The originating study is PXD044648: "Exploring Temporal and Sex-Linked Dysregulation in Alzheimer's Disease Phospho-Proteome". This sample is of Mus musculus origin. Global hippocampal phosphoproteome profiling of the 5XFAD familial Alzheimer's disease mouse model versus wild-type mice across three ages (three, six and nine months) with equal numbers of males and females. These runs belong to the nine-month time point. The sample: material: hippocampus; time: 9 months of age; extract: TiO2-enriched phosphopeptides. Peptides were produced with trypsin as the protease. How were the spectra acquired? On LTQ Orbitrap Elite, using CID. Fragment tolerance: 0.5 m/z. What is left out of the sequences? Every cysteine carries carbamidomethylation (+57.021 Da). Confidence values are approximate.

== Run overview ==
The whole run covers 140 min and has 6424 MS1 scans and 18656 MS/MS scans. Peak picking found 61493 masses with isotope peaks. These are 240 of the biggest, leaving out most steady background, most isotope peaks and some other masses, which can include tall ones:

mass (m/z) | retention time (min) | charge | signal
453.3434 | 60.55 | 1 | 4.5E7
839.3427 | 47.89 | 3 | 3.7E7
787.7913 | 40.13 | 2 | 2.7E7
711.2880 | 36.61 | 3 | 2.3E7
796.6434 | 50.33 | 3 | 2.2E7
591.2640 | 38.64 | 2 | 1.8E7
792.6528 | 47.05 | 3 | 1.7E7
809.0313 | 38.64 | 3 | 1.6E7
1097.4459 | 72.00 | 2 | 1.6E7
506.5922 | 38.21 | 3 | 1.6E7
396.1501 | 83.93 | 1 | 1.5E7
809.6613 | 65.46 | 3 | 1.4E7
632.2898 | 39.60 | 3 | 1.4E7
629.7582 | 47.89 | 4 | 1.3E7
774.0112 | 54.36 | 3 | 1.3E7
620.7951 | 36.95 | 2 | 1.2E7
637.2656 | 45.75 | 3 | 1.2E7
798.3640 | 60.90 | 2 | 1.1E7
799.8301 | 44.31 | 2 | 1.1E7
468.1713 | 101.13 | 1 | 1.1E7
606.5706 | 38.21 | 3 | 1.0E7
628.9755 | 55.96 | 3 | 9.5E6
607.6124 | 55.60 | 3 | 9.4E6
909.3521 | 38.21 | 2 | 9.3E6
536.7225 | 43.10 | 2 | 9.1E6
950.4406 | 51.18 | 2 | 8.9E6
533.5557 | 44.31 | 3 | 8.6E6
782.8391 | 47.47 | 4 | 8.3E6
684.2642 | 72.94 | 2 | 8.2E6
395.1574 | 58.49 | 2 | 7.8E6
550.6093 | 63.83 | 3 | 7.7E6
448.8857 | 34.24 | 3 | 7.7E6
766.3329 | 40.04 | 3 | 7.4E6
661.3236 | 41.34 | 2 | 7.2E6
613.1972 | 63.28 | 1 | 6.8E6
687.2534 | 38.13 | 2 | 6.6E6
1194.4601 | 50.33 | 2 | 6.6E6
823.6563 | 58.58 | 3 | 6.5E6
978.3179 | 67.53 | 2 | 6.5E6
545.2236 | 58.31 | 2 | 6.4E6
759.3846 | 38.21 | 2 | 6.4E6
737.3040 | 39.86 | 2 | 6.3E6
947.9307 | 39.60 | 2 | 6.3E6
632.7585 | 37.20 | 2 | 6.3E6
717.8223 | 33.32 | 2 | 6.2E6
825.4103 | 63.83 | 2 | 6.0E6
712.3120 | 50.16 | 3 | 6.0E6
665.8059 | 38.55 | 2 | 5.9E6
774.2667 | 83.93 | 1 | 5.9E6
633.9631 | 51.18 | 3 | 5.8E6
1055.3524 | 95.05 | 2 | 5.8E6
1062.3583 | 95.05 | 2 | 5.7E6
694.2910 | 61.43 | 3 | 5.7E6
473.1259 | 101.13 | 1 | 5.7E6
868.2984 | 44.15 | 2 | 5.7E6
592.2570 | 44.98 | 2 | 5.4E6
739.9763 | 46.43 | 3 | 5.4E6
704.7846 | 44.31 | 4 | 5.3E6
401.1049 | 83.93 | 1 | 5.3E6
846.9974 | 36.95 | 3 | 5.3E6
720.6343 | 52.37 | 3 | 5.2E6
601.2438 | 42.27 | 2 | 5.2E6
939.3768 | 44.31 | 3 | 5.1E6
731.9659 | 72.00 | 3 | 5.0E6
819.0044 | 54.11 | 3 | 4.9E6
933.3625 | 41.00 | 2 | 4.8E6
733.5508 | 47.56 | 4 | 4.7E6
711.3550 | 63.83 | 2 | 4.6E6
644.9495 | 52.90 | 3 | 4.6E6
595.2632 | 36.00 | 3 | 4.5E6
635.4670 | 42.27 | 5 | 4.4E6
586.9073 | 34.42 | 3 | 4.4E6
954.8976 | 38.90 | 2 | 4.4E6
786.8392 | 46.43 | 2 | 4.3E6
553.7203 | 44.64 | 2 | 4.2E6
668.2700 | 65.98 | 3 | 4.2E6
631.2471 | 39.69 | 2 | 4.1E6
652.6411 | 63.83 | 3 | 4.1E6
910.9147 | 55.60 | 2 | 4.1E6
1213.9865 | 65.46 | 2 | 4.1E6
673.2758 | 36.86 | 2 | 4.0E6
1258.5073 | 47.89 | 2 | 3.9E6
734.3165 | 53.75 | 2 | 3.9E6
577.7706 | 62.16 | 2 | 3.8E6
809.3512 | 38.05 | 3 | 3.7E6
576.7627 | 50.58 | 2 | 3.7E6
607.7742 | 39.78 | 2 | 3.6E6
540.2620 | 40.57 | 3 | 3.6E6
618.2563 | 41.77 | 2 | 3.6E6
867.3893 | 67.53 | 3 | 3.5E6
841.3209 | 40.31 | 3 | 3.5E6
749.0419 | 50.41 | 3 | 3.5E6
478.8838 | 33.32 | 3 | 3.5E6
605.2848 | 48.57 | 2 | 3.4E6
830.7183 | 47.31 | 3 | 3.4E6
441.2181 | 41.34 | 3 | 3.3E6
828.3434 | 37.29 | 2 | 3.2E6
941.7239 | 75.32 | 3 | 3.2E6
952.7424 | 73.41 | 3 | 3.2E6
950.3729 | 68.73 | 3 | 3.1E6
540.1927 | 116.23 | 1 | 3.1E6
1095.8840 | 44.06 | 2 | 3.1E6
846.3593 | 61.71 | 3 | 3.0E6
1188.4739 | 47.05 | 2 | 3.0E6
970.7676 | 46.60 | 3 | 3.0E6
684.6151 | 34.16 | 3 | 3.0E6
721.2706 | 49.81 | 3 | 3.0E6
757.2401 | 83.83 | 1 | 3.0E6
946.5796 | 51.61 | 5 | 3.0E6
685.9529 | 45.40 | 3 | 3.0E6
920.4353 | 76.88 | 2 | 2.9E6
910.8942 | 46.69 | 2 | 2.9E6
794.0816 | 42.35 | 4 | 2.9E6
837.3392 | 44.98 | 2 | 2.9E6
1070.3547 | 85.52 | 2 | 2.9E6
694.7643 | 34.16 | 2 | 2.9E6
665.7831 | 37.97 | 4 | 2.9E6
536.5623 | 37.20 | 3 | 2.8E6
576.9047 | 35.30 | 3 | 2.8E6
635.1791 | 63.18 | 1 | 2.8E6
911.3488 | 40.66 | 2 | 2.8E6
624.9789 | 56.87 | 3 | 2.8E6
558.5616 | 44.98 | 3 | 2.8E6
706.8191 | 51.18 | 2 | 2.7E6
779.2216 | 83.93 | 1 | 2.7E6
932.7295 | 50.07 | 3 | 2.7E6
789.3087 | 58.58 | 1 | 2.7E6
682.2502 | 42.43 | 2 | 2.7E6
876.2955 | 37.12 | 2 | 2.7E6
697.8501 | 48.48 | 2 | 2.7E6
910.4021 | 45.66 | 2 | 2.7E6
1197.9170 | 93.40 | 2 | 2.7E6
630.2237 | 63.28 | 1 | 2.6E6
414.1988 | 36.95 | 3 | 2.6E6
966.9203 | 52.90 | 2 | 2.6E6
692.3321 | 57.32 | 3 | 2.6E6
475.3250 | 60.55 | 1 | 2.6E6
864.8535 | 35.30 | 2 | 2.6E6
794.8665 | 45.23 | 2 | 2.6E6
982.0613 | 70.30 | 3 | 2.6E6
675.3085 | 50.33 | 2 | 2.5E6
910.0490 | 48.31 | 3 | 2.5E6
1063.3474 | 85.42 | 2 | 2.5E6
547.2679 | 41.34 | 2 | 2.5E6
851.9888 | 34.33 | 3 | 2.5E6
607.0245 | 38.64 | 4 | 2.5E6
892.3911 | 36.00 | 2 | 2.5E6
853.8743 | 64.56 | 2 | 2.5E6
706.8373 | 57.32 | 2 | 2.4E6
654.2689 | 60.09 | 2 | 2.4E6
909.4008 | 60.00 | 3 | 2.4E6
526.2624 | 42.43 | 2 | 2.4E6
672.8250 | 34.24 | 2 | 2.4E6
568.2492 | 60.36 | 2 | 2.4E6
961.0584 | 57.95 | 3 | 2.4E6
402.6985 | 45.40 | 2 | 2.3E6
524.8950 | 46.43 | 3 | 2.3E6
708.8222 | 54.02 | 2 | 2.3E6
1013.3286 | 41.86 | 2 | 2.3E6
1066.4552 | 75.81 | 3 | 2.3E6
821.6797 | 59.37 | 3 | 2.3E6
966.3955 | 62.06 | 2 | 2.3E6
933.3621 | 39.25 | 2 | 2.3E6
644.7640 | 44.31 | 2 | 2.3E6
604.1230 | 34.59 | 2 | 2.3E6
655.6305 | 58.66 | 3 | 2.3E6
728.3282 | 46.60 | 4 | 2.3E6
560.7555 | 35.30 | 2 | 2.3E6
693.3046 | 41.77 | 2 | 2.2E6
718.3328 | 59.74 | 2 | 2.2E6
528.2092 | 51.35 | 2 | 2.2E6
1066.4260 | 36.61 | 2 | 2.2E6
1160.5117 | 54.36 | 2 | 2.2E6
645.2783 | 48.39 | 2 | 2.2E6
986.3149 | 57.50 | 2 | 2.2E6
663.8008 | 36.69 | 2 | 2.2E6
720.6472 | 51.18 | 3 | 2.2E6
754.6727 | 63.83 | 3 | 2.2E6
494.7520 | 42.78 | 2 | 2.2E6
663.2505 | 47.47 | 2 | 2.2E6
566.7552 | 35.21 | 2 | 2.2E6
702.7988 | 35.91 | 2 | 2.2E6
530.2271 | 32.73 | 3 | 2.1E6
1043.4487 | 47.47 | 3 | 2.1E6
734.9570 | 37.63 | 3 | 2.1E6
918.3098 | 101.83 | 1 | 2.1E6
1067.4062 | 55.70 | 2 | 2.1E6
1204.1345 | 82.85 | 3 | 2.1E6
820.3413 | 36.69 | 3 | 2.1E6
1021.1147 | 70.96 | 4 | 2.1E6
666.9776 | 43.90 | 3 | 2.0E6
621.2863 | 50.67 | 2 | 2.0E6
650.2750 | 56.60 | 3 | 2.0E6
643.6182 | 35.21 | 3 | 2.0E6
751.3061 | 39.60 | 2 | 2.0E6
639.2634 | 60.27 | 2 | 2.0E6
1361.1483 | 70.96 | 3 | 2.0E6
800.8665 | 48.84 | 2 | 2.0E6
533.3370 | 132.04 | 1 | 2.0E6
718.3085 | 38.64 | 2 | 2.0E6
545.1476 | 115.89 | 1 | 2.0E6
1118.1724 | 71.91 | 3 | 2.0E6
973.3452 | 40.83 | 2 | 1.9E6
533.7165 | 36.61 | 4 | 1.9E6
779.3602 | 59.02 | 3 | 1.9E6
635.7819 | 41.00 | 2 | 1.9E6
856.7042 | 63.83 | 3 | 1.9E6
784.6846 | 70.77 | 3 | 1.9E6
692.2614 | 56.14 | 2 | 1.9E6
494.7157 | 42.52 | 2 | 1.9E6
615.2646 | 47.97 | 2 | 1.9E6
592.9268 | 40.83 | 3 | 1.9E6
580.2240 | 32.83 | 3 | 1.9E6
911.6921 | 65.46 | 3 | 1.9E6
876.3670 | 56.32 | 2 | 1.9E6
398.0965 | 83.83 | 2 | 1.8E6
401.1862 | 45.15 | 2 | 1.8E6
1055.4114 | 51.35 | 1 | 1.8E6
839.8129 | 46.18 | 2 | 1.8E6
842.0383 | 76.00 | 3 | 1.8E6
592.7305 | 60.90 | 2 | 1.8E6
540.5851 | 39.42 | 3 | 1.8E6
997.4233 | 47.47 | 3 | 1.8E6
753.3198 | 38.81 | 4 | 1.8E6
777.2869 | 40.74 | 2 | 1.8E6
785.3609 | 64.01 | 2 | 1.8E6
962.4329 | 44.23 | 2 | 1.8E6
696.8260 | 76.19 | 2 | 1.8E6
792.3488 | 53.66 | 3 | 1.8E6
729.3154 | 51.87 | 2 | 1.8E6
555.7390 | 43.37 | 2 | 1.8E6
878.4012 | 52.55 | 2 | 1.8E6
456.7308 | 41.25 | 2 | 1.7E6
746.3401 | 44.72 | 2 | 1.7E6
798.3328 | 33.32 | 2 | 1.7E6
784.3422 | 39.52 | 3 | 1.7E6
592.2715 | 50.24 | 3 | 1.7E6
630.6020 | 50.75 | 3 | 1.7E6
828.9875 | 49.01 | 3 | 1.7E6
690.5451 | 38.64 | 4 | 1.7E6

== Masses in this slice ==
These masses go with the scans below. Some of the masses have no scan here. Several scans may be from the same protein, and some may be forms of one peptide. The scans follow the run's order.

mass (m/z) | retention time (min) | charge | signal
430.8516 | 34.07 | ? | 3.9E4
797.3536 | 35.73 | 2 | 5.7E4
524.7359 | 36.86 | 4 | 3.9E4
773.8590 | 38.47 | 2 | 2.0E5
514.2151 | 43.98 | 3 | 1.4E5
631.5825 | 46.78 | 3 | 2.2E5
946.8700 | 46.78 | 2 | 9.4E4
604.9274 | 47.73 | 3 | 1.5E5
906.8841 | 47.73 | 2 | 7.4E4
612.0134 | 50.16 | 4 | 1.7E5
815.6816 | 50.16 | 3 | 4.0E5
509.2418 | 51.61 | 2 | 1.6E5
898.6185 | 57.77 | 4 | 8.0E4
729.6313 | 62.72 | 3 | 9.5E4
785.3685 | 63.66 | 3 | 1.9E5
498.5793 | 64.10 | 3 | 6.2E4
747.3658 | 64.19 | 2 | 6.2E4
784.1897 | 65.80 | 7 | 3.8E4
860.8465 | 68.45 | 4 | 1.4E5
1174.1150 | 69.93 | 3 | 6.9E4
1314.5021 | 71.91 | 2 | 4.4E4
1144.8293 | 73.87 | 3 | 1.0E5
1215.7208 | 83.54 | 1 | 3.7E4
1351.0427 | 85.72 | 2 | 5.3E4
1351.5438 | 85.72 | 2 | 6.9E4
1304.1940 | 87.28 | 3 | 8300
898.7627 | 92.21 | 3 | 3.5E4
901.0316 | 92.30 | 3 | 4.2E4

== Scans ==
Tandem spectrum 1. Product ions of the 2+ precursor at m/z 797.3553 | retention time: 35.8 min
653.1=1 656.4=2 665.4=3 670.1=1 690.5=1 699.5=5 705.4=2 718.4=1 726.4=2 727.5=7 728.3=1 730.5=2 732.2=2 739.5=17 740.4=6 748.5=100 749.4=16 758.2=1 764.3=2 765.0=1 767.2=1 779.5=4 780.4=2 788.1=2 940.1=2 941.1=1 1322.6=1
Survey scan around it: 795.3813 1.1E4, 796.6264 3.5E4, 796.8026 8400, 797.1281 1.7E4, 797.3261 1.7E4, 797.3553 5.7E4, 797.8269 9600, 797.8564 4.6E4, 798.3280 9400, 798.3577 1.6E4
Fragment matches:
727.5 → b7
699.5 → a7
748.5 → precursor-H3PO4^2
728.3 → b7 M+1
Proposed peptide: RGSPEEAT[Phospho]EREPR - fair or RGS[Phospho]PEEATEREPR - speculative

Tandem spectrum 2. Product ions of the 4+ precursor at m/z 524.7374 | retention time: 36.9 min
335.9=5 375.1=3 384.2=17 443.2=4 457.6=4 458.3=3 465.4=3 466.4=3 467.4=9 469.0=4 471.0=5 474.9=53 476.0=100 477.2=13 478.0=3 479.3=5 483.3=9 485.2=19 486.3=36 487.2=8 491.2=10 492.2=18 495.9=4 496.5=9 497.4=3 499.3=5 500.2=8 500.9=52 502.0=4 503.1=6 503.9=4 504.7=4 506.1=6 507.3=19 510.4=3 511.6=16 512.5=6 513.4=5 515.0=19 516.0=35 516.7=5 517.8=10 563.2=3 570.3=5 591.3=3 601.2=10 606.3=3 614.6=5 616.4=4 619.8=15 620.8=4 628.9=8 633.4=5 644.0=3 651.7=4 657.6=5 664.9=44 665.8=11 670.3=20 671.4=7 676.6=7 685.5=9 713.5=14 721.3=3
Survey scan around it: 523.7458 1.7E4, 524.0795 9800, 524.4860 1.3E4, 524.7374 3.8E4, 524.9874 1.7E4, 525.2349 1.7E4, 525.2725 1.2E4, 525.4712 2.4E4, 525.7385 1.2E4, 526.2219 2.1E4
Fragment matches:
563.2 → y5
664.9 → y11^2
713.5 → y12^2
476.0 → y12^3
670.3 → b6
384.2 → b7^2
671.4 → b6 M+1
Proposed peptide: VVREDAPPEDKES[Phospho]ESEAK selected as M+1 - speculative or VVREDAPPEDKESES[Phospho]EAK selected as M+1 - speculative

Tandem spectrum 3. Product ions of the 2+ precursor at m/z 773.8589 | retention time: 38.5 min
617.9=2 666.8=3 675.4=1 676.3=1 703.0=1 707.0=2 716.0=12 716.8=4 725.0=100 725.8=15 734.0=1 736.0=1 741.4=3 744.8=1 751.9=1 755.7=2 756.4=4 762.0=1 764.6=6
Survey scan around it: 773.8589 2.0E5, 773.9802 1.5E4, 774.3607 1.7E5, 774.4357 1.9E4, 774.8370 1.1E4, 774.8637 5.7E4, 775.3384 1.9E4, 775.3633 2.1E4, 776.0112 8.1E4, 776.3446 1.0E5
Fragment matches:
666.8 → y12^2
617.9 → y12-H3PO4^2
725.0 → precursor-H3PO4^2
Proposed peptide: TLTSGSRES[Phospho]NISSK - speculative or TLTSGSRESNIS[Phospho]SK - speculative or TLTSGSRESNISS[Phospho]K - speculative or TLTSGS[Phospho]RESNISSK - speculative

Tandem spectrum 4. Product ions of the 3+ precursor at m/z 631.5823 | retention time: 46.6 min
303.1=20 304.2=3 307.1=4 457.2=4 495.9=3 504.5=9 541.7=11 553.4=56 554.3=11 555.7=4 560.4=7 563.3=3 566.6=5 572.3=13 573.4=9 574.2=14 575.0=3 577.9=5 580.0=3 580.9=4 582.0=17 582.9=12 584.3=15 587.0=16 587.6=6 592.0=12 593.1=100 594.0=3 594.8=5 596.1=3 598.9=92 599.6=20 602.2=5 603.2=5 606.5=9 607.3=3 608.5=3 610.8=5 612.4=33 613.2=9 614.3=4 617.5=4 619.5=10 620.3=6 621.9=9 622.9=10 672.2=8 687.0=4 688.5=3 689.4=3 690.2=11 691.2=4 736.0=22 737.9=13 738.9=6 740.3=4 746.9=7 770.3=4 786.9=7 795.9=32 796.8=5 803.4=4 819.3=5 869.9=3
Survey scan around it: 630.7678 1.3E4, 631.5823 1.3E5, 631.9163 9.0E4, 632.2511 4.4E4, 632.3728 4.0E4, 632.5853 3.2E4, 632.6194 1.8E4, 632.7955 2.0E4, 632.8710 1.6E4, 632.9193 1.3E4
Fragment matches:
303.1 → y2
572.3 → y5
553.4 → y9^2
736.0 → y12^2
819.3 → y13^2
795.9 → b14^2
690.2 → b7-H3PO4
612.4 → b11-H3PO4^2
746.9 → b14-H3PO4^2
504.5 → y9-H3PO4^2 or y8^2
598.9 → precursor-H3PO4^3
691.2 → b7-H3PO4 M+1
Proposed peptide: GPTS[Phospho]PST[Phospho]PRIS[Phospho]PGDQR - good

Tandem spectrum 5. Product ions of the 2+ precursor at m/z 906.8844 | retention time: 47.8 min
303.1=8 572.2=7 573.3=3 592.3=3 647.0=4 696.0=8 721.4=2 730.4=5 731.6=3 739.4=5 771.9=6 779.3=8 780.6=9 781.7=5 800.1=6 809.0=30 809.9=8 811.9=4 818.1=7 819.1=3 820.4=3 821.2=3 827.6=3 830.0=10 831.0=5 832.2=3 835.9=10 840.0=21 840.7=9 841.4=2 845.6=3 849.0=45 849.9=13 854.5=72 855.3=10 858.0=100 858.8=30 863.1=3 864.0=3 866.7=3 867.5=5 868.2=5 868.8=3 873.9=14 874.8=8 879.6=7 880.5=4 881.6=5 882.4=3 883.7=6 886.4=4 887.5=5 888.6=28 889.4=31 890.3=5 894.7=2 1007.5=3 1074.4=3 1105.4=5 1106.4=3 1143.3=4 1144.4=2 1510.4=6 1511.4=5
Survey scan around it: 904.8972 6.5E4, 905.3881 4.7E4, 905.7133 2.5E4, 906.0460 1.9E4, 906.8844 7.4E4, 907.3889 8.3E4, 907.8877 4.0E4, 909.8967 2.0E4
Compared with scan 4, this peptide measures about 79.97 Da lighter. Recurring here: scan 4's y2 and y5. Shifted by that mass, divided by the ion's charge: that scan's y12^2 to 696.0, y13^2 to 779.3.
Fragment matches:
303.1 → y2
572.2 → y5
739.4 → y6
1105.4 → y9
696.0 → y12^2
779.3 → y13^2
830.0 → y14^2
1074.4 → b10
1510.4 → b14
1007.5 → y9-H3PO4
730.4 → y13-H3PO4^2
780.6 → y14-H3PO4^2
1143.3 → b11-H3PO4
858.0 → precursor-H3PO4^2
573.3 → y5 M+1
1106.4 → y9 M+1
1144.4 → b11-H3PO4 M+1
1511.4 → b14 M+1
Proposed peptide: GPTS[Phospho]PSTPRIS[Phospho]PGDQR - good

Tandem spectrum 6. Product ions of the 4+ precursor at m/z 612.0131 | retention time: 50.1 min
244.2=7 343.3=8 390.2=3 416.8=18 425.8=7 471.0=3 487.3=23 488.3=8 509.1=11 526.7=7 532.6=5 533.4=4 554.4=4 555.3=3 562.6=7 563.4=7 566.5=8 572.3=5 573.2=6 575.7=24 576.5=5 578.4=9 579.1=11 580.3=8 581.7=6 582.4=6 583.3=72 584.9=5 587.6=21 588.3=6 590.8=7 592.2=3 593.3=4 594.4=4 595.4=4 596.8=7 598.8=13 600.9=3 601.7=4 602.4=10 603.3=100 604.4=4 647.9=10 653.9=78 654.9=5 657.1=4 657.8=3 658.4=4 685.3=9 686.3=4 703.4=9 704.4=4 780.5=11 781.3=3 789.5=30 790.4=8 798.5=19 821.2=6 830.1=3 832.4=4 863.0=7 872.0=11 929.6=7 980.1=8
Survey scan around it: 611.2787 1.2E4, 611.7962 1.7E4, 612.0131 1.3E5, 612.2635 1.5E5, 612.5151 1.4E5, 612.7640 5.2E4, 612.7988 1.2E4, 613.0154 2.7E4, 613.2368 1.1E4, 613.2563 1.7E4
Fragment matches:
390.2 → y3
487.3 → y4
588.3 → y5
703.4 → y6
830.1 → y14^2
658.4 → b6
798.5 → b14^2
872.0 → b15^2
929.6 → b16^2
653.9 → b17^3
685.3 → y6-H2O
832.4 → y7-H2O
789.5 → b14-H2O^2
704.4 → y6 M+1
Proposed peptide: ERDSGLEDGRES[Phospho]PSFDTPSQR - good

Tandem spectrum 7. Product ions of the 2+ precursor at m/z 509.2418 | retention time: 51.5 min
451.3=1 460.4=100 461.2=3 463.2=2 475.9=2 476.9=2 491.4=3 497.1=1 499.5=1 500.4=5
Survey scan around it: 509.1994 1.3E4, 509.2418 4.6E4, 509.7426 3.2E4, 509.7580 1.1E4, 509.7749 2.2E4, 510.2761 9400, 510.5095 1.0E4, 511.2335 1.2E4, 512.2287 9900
Fragment matches:
460.4 → precursor-H3PO4^2
500.4 → precursor-H2O^2
Proposed peptide: RSVVS[Phospho]FDK - speculative or RS[Phospho]VVSFDK - speculative

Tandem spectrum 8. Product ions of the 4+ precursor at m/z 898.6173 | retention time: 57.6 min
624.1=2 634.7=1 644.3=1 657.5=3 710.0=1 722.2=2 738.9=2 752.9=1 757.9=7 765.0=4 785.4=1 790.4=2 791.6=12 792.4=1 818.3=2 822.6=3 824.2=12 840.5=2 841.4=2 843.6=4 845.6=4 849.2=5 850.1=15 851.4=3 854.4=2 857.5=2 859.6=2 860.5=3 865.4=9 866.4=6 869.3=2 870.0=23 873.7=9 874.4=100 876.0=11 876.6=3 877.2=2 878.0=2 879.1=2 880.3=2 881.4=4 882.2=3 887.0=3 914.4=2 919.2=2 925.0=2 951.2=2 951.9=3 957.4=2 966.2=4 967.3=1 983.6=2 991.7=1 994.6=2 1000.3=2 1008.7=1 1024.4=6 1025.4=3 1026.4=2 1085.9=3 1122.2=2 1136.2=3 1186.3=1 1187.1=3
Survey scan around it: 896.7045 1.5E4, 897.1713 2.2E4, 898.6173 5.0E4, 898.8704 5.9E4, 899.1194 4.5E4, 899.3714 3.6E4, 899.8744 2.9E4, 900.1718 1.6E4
Fragment matches:
887.0 → y15^2
824.2 → y21^3
1136.2 → y20-H3PO4^2
791.6 → y21-H3PO4^3
874.4 → precursor-H3PO4^4
Proposed peptide: [Gln->pyro-Glu]-QKS[Phospho]DAEEDGVTGS[Phospho]QDEEDSKPKAEEDEILNR - fair or [Gln->pyro-Glu]-QKS[Phospho]DAEEDGVT[Phospho]GSQDEEDSKPKAEEDEILNR - speculative or [Gln->pyro-Glu]-QKSDAEEDGVT[Phospho]GS[Phospho]QDEEDSKPKAEEDEILNR - speculative

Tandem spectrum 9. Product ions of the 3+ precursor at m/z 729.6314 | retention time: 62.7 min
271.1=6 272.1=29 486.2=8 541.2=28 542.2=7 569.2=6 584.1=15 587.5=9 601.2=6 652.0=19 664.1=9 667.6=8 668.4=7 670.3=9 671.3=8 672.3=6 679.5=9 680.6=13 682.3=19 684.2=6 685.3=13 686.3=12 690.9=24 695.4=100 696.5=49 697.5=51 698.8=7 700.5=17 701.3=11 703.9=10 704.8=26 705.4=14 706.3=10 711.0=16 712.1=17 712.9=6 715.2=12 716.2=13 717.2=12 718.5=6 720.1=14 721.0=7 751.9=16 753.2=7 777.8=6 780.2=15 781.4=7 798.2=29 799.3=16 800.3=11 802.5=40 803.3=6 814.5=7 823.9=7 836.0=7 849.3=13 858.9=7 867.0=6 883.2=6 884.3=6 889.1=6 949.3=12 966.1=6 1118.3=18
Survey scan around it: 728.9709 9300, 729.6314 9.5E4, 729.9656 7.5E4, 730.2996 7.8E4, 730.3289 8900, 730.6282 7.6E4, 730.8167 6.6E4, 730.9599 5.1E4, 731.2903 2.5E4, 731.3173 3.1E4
Fragment matches:
272.1 → y2
541.2 → y5
271.1 → y5^2
670.3 → y6
799.3 → y7
652.0 → y11^2
695.4 → y12^2
751.9 → y13^2
802.5 → y14^2
858.9 → y15^2
584.1 → b5
685.3 → b6
798.2 → b7
486.2 → b5-H3PO4
780.2 → b7-H2O
949.3 → b17-H2O^2
697.5 → precursor-H3PO4^3
542.2 → y5 M+1
Proposed peptide: SS[Phospho]SEITLSECDVEEPGDPR - tentative or SSS[Phospho]EITLSECDVEEPGDPR - tentative or S[Phospho]SSEITLSECDVEEPGDPR - speculative

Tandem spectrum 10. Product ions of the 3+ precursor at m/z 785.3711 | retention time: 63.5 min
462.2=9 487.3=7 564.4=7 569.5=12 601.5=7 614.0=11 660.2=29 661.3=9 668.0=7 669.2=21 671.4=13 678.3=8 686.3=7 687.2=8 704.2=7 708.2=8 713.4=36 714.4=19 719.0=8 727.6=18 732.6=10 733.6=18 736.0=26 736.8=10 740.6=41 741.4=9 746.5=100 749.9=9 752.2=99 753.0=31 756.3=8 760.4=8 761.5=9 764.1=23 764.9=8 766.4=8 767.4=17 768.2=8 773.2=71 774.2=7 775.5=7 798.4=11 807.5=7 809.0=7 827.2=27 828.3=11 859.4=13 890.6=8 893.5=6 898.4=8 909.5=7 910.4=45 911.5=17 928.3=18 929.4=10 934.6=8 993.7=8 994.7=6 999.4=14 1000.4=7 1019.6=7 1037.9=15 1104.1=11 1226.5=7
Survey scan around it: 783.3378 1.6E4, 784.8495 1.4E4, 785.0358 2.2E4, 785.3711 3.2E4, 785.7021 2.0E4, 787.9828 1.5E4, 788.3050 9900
Fragment matches: none made
Proposed peptide: unknown

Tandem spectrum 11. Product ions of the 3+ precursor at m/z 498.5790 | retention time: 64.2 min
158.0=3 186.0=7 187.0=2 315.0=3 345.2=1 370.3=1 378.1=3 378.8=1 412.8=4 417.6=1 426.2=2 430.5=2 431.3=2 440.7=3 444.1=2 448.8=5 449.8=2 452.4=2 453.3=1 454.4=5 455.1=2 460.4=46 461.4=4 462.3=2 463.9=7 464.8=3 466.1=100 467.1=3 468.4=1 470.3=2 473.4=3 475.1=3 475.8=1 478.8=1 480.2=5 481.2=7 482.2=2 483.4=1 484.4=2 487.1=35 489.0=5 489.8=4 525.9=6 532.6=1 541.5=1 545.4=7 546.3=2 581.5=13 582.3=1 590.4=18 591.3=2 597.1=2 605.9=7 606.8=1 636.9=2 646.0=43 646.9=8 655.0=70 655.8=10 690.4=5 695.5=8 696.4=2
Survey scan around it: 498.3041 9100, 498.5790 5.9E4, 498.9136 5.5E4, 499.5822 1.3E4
Fragment matches:
545.4 → y5
378.1 → y7^2
525.9 → y9^2
590.4 → y10^2
655.0 → y11^2
690.4 → y12^2
186.0 → b2
315.0 → b3
444.1 → b4
412.8 → y8-H3PO4^2
581.5 → y10-H2O^2
605.9 → y11-H3PO4^2
646.0 → y11-H2O^2
466.1 → precursor-H3PO4^3
546.3 → y5 M+1
Proposed peptide: NAEEKS[Phospho]PLDAVLK - firm

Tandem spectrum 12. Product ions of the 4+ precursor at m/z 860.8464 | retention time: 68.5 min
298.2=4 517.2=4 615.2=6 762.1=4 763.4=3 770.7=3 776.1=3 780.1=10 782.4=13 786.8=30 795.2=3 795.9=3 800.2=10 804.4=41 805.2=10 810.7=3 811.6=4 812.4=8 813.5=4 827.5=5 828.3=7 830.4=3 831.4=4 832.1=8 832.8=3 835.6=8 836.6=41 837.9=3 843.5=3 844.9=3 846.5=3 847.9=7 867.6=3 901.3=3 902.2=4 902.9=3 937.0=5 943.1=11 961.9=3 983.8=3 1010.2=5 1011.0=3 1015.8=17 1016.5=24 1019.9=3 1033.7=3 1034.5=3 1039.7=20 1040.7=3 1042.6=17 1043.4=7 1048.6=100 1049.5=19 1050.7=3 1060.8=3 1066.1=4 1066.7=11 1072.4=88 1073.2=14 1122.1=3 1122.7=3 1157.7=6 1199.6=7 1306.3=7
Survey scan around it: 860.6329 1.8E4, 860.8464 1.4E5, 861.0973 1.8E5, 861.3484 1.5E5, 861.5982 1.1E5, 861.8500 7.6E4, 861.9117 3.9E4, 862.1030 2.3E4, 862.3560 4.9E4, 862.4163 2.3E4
Fragment matches:
615.2 → y5
830.4 → y7
901.3 → y8
1016.5 → y9
1048.6 → y26^3
1072.4 → y27^3
298.2 → b3
943.1 → b24^3
517.2 → y5-H3PO4
812.4 → y7-H2O
1039.7 → y27-H3PO4^3
1042.6 → y26-H2O^3 or y18-H3PO4^2
836.6 → precursor-H3PO4^4
813.5 → y7-H2O M+1
Proposed peptide: LLAPEDVKQS[Phospho]PDEFCHSDFEDASQGS[Phospho]DTR - tentative or LLAPEDVKQS[Phospho]PDEFCHSDFEDASQGSDT[Phospho]R - speculative

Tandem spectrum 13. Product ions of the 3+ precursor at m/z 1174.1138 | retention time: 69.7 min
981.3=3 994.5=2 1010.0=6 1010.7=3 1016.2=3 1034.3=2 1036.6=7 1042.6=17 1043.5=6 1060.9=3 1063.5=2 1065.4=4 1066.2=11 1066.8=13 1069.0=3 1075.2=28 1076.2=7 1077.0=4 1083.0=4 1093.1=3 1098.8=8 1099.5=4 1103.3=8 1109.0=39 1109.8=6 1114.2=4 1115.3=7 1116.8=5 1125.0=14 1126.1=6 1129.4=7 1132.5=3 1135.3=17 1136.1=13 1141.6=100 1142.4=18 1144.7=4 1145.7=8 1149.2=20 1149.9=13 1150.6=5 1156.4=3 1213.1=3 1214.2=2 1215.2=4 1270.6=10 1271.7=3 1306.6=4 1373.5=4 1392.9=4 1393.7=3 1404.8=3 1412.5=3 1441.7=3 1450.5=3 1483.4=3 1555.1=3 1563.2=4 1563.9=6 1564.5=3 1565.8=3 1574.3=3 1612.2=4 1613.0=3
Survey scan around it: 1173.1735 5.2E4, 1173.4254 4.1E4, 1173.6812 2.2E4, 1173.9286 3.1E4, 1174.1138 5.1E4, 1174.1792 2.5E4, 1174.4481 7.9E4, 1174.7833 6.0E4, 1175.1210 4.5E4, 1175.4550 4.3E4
Fragment matches:
981.3 → y8
994.5 → b9
1270.6 → b21^2
1063.5 → b10-H3PO4
1099.5 → b19-H3PO4^2
1042.6 → y26-H3PO4^3 or y25^3
1075.2 → b18^2 or y26^3
1141.6 → precursor-H3PO4^3
Proposed peptide: LLAPEDVKQS[Phospho]PDEFCHSDFEDAS[Phospho]QGS[Phospho]DTR - tentative or LLAPEDVKQS[Phospho]PDEFCHSDFEDASQGS[Phospho]DT[Phospho]R - speculative or LLAPEDVKQS[Phospho]PDEFCHSDFEDAS[Phospho]QGSDT[Phospho]R - speculative or LLAPEDVKQSPDEFCHS[Phospho]DFEDAS[Phospho]QGS[Phospho]DTR - speculative

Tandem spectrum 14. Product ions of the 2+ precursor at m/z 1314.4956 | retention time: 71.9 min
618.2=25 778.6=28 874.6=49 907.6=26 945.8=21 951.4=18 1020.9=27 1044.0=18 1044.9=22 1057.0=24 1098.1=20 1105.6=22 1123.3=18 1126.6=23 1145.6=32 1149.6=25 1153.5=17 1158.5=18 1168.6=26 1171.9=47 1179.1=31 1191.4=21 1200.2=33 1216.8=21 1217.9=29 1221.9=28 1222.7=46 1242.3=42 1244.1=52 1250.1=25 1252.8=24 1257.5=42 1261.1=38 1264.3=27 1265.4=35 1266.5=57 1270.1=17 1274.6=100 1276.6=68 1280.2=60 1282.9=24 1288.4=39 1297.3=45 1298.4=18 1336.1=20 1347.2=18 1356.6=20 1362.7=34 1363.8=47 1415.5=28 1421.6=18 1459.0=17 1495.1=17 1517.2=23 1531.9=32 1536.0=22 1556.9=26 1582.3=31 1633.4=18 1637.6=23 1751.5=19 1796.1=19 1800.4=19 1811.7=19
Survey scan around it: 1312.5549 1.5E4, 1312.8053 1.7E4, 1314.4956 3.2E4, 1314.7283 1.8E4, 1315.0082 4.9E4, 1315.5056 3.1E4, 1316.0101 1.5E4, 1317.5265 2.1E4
Fragment matches: none made
Proposed peptide: unassigned

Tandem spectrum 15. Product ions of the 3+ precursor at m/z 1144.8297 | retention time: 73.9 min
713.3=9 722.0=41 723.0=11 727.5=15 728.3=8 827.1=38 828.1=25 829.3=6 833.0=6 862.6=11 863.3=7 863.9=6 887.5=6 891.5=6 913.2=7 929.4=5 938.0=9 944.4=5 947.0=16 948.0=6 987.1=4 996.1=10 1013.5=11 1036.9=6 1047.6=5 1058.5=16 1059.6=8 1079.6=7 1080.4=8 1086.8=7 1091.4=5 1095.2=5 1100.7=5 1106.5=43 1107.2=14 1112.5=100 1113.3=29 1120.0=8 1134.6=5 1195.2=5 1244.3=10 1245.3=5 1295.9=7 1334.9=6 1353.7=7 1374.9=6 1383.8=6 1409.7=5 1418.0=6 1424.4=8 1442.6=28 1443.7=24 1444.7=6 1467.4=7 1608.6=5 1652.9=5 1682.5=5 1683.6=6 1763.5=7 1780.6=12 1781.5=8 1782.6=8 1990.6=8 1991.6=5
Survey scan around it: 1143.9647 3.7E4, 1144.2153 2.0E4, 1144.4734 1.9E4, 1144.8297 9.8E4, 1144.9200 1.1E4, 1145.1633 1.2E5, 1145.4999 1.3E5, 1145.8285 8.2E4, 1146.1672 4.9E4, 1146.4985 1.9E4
Fragment matches:
727.5 → y6
1058.5 → y9
1244.3 → y11
1442.6 → y13
722.0 → y13^2
1652.9 → y15
827.1 → y15^2
862.6 → y16^2
913.2 → y17^2
1013.5 → y19^2
1134.6 → y21^2
1608.6 → b14
1780.6 → b16
1990.6 → b18
996.1 → b18^2
1682.5 → b16-H3PO4
947.0 → b18-H3PO4^2
1418.0 → b27-H3PO4^2
1467.4 → b28-H3PO4^2
1112.5 → precursor-H3PO4^3
728.3 → y6 M+1
1059.6 → y9 M+1
1245.3 → y11 M+1
1443.7 → y13 M+1
1683.6 → b16-H3PO4 M+1
1781.5 → b16 M+1
1991.6 → b18 M+1
Proposed peptide: LDGETAS[Phospho]DS[Phospho]ESRAETAPLPTSVDDTPEVLNR - speculative or LDGET[Phospho]AS[Phospho]DSESRAETAPLPTSVDDTPEVLNR - speculative or LDGET[Phospho]ASDS[Phospho]ESRAETAPLPTSVDDTPEVLNR - speculative or LDGETAS[Phospho]DSES[Phospho]RAETAPLPTSVDDTPEVLNR - speculative

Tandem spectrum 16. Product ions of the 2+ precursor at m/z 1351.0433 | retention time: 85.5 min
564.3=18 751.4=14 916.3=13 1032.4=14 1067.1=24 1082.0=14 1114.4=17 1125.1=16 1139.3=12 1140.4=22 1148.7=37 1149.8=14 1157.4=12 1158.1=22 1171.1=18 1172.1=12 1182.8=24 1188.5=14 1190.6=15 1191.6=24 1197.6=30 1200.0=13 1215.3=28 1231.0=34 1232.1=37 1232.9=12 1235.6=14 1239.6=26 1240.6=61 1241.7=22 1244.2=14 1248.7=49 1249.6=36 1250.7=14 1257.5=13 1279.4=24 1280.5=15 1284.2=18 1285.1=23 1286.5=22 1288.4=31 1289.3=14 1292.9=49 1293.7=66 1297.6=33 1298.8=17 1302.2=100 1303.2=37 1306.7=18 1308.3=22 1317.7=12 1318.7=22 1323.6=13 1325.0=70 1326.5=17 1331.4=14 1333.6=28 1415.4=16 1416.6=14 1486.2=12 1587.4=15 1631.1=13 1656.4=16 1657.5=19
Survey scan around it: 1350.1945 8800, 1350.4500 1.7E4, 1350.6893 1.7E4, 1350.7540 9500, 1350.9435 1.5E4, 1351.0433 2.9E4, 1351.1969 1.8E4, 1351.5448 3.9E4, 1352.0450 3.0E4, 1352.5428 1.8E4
Fragment matches:
751.4 → y7
1114.4 → y10
1215.3 → y11
1293.7 → y23^2
1032.4 → b9
1587.4 → b14
1125.1 → b20^2
1306.7 → b23^2
1188.5 → y12-H3PO4
1317.7 → y13-H3PO4
1656.4 → b15-H3PO4
1157.4 → b21-H3PO4^2
1257.5 → b23-H3PO4^2
1286.5 → y12 or b11
1415.4 → b12 or y13
1302.2 → precursor-H3PO4^2
1657.5 → b15-H3PO4 M+1
Proposed peptide: DKEETEGNES[Phospho]SEATS[Phospho]PVNAIYSLA - tentative or DKEETEGNESS[Phospho]EATS[Phospho]PVNAIYSLA - speculative or DKEET[Phospho]EGNESSEATS[Phospho]PVNAIYSLA - speculative

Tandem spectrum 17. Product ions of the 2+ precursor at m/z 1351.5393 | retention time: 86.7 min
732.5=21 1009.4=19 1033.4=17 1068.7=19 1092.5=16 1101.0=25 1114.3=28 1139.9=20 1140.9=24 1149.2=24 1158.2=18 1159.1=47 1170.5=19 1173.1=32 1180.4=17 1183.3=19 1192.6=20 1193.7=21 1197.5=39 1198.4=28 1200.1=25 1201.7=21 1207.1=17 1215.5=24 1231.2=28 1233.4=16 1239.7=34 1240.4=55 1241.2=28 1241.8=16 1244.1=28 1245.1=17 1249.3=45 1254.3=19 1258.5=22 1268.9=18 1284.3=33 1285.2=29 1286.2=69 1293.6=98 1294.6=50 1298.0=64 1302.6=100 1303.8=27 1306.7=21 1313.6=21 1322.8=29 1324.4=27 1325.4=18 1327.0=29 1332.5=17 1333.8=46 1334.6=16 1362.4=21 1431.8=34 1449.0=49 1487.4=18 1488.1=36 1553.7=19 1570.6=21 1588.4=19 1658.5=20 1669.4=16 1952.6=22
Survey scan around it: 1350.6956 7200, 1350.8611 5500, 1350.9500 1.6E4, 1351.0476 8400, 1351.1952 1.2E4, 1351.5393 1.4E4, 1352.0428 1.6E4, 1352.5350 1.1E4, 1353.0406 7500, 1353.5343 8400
Fragment matches:
1114.3 → y10
1215.5 → y11
732.5 → b6
1033.4 → b9
1487.4 → b13
1588.4 → b14
1207.1 → b21^2
1570.6 → b14-H2O
1158.2 → b21-H3PO4^2
1201.7 → b22-H3PO4^2
1092.5 → a10
1302.6 → precursor-H3PO4^2
Proposed peptide: DKEETEGN[Deamidated]ESS[Phospho]EATS[Phospho]PVNAIYSLA - speculative

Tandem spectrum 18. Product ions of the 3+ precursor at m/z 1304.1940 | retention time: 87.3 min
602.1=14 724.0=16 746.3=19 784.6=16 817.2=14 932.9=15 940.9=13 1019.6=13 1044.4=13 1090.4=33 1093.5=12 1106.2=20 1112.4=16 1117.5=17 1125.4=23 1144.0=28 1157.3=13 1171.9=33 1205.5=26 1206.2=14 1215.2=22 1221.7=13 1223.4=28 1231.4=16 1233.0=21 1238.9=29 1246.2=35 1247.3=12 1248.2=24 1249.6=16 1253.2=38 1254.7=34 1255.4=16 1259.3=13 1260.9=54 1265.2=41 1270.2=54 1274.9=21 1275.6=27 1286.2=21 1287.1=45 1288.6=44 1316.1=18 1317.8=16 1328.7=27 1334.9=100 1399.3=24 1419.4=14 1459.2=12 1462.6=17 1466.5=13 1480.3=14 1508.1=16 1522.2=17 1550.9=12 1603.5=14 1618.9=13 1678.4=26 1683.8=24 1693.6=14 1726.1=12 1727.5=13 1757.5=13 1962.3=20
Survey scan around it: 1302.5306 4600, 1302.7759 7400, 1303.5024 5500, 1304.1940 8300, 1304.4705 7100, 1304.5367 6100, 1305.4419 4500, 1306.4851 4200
Fragment matches: none made
Proposed peptide: unknown

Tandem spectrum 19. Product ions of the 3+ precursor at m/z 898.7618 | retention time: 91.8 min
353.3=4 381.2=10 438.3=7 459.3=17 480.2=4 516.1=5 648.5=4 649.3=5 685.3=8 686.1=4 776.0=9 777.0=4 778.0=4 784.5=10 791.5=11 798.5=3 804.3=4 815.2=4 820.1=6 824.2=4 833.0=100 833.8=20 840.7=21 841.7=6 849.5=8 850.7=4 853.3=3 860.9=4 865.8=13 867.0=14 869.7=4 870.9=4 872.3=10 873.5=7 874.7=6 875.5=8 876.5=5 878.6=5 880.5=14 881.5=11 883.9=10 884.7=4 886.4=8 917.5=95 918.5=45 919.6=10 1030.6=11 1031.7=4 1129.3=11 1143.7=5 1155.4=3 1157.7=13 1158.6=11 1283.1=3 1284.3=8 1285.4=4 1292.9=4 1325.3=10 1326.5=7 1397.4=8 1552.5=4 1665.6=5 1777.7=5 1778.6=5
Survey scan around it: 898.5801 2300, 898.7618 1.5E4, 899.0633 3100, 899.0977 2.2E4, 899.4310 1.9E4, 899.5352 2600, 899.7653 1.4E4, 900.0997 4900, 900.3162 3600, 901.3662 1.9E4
Fragment matches:
438.3 → y4
648.5 → y6
917.5 → y9
459.3 → y9^2
1030.6 → y10
1143.7 → y11
685.3 → y13^2
798.5 → y15^2
1157.7 → y21^2
381.2 → b4
1325.3 → b12
833.0 → b15^2
1777.7 → b16
1129.3 → b21^2
883.9 → y17-H3PO4^2
840.7 → b16-H3PO4^2
880.5 → b16-H2O^2
918.5 → y9 M+1
1031.7 → y10 M+1
1326.5 → b12 M+1
1778.6 → b16 M+1
Proposed peptide: GIPLPT[Phospho]GDTS[Phospho]PEPELLPGDPLPPPK - tentative or GIPLPTGDT[Phospho]S[Phospho]PEPELLPGDPLPPPK - speculative or GIPLPT[Phospho]GDT[Phospho]SPEPELLPGDPLPPPK - speculative

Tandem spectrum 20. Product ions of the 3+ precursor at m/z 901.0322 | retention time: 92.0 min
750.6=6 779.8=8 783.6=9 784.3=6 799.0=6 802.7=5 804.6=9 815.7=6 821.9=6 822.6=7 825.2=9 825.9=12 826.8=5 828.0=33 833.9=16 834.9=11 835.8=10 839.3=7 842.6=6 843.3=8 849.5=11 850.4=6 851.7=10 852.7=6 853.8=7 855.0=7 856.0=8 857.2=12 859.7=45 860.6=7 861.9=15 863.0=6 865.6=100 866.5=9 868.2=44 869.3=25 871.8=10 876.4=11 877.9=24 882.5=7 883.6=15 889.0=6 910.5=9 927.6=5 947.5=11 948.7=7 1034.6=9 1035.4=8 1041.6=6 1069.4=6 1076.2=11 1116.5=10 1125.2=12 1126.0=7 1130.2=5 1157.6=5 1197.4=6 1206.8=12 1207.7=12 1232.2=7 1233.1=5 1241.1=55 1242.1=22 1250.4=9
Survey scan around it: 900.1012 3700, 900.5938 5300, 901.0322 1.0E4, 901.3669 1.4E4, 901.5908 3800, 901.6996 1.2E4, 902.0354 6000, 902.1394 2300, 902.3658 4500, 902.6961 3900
Fragment matches:
947.5 → y9
877.9 → b15^2
1125.2 → b20^2
1206.8 → b21^2
1076.2 → b20-H3PO4^2
1157.6 → b21-H3PO4^2
1241.1 → b22-H2O^2
868.2 → precursor-H3PO4^3
948.7 → y9 M+1
Proposed peptide: DKEET[Phospho]EGNESSEATS[Phospho]PVNAIYSLA - speculative or DKEETEGNES[Phospho]SEATS[Phospho]PVNAIYSLA - speculative or DKEETEGNESS[Phospho]EATS[Phospho]PVNAIYSLA - speculative or DKEET[Phospho]EGNES[Phospho]SEATSPVNAIYSLA - speculative

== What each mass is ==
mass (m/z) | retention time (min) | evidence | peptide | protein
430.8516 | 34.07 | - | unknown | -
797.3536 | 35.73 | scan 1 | RGSPEEAT[Phospho]EREPR (site uncertain) | Cacna1b
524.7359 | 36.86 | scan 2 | VVREDAPPEDKES[Phospho]ESEAK selected as M+1 (only a guess) | Cds2, if the peptide is right
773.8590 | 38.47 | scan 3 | TLTSGSRES[Phospho]NISSK (only a guess) | Kctd16, if the peptide is right
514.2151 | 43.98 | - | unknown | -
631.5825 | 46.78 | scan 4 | GPTS[Phospho]PST[Phospho]PRIS[Phospho]PGDQR | Npdc1
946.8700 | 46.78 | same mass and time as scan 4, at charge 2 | GPTS[Phospho]PST[Phospho]PRIS[Phospho]PGDQR | Npdc1
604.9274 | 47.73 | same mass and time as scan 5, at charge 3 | GPTS[Phospho]PSTPRIS[Phospho]PGDQR | Npdc1
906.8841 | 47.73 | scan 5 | GPTS[Phospho]PSTPRIS[Phospho]PGDQR | Npdc1
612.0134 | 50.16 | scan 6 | ERDSGLEDGRES[Phospho]PSFDTPSQR | Slc4a10
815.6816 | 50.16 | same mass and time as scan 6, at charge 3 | ERDSGLEDGRES[Phospho]PSFDTPSQR | Slc4a10
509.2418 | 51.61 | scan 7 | RSVVS[Phospho]FDK (only a guess) | Safb, if the peptide is right
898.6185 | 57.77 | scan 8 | [Gln->pyro-Glu]-QKS[Phospho]DAEEDGVTGS[Phospho]QDEEDSKPKAEEDEILNR (site uncertain) | Canx
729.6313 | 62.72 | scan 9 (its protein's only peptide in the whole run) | SS[Phospho]SEITLSECDVEEPGDPR (site uncertain) | Sipa1l3 (rests on one peptide)
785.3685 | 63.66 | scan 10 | unknown | -
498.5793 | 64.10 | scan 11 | NAEEKS[Phospho]PLDAVLK | a variant or close relative of Cacna1b
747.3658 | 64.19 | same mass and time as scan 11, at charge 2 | NAEEKS[Phospho]PLDAVLK | a variant or close relative of Cacna1b
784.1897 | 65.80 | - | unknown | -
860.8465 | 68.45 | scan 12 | LLAPEDVKQS[Phospho]PDEFCHSDFEDASQGS[Phospho]DTR (uncertain) | Kctd16, if the peptide is right
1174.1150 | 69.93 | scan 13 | LLAPEDVKQS[Phospho]PDEFCHSDFEDAS[Phospho]QGS[Phospho]DTR (only a guess) | Kctd16, if the peptide is right
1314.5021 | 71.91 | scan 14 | unknown | -
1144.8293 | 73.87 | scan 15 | LDGETAS[Phospho]DS[Phospho]ESRAETAPLPTSVDDTPEVLNR (site uncertain) | Cds2
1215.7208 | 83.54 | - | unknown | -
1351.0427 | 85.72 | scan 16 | DKEETEGNES[Phospho]SEATS[Phospho]PVNAIYSLA (site uncertain) | Nfasc
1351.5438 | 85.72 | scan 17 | DKEETEGN[Deamidated]ESS[Phospho]EATS[Phospho]PVNAIYSLA (only a guess) | Nfasc, if the peptide is right
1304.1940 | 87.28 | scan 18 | unknown | -
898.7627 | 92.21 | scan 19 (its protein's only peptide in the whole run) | GIPLPT[Phospho]GDTS[Phospho]PEPELLPGDPLPPPK (site uncertain) | Eif3g (rests on one peptide)
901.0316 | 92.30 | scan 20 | DKEET[Phospho]EGNESSEATS[Phospho]PVNAIYSLA (only a guess) | Nfasc, if the peptide is right

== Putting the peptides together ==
- Scans 1 and 11: 2 peptides of Voltage-dependent N-type calcium channel subunit alpha-1B (Cacna1b, O55017) or of its close relatives.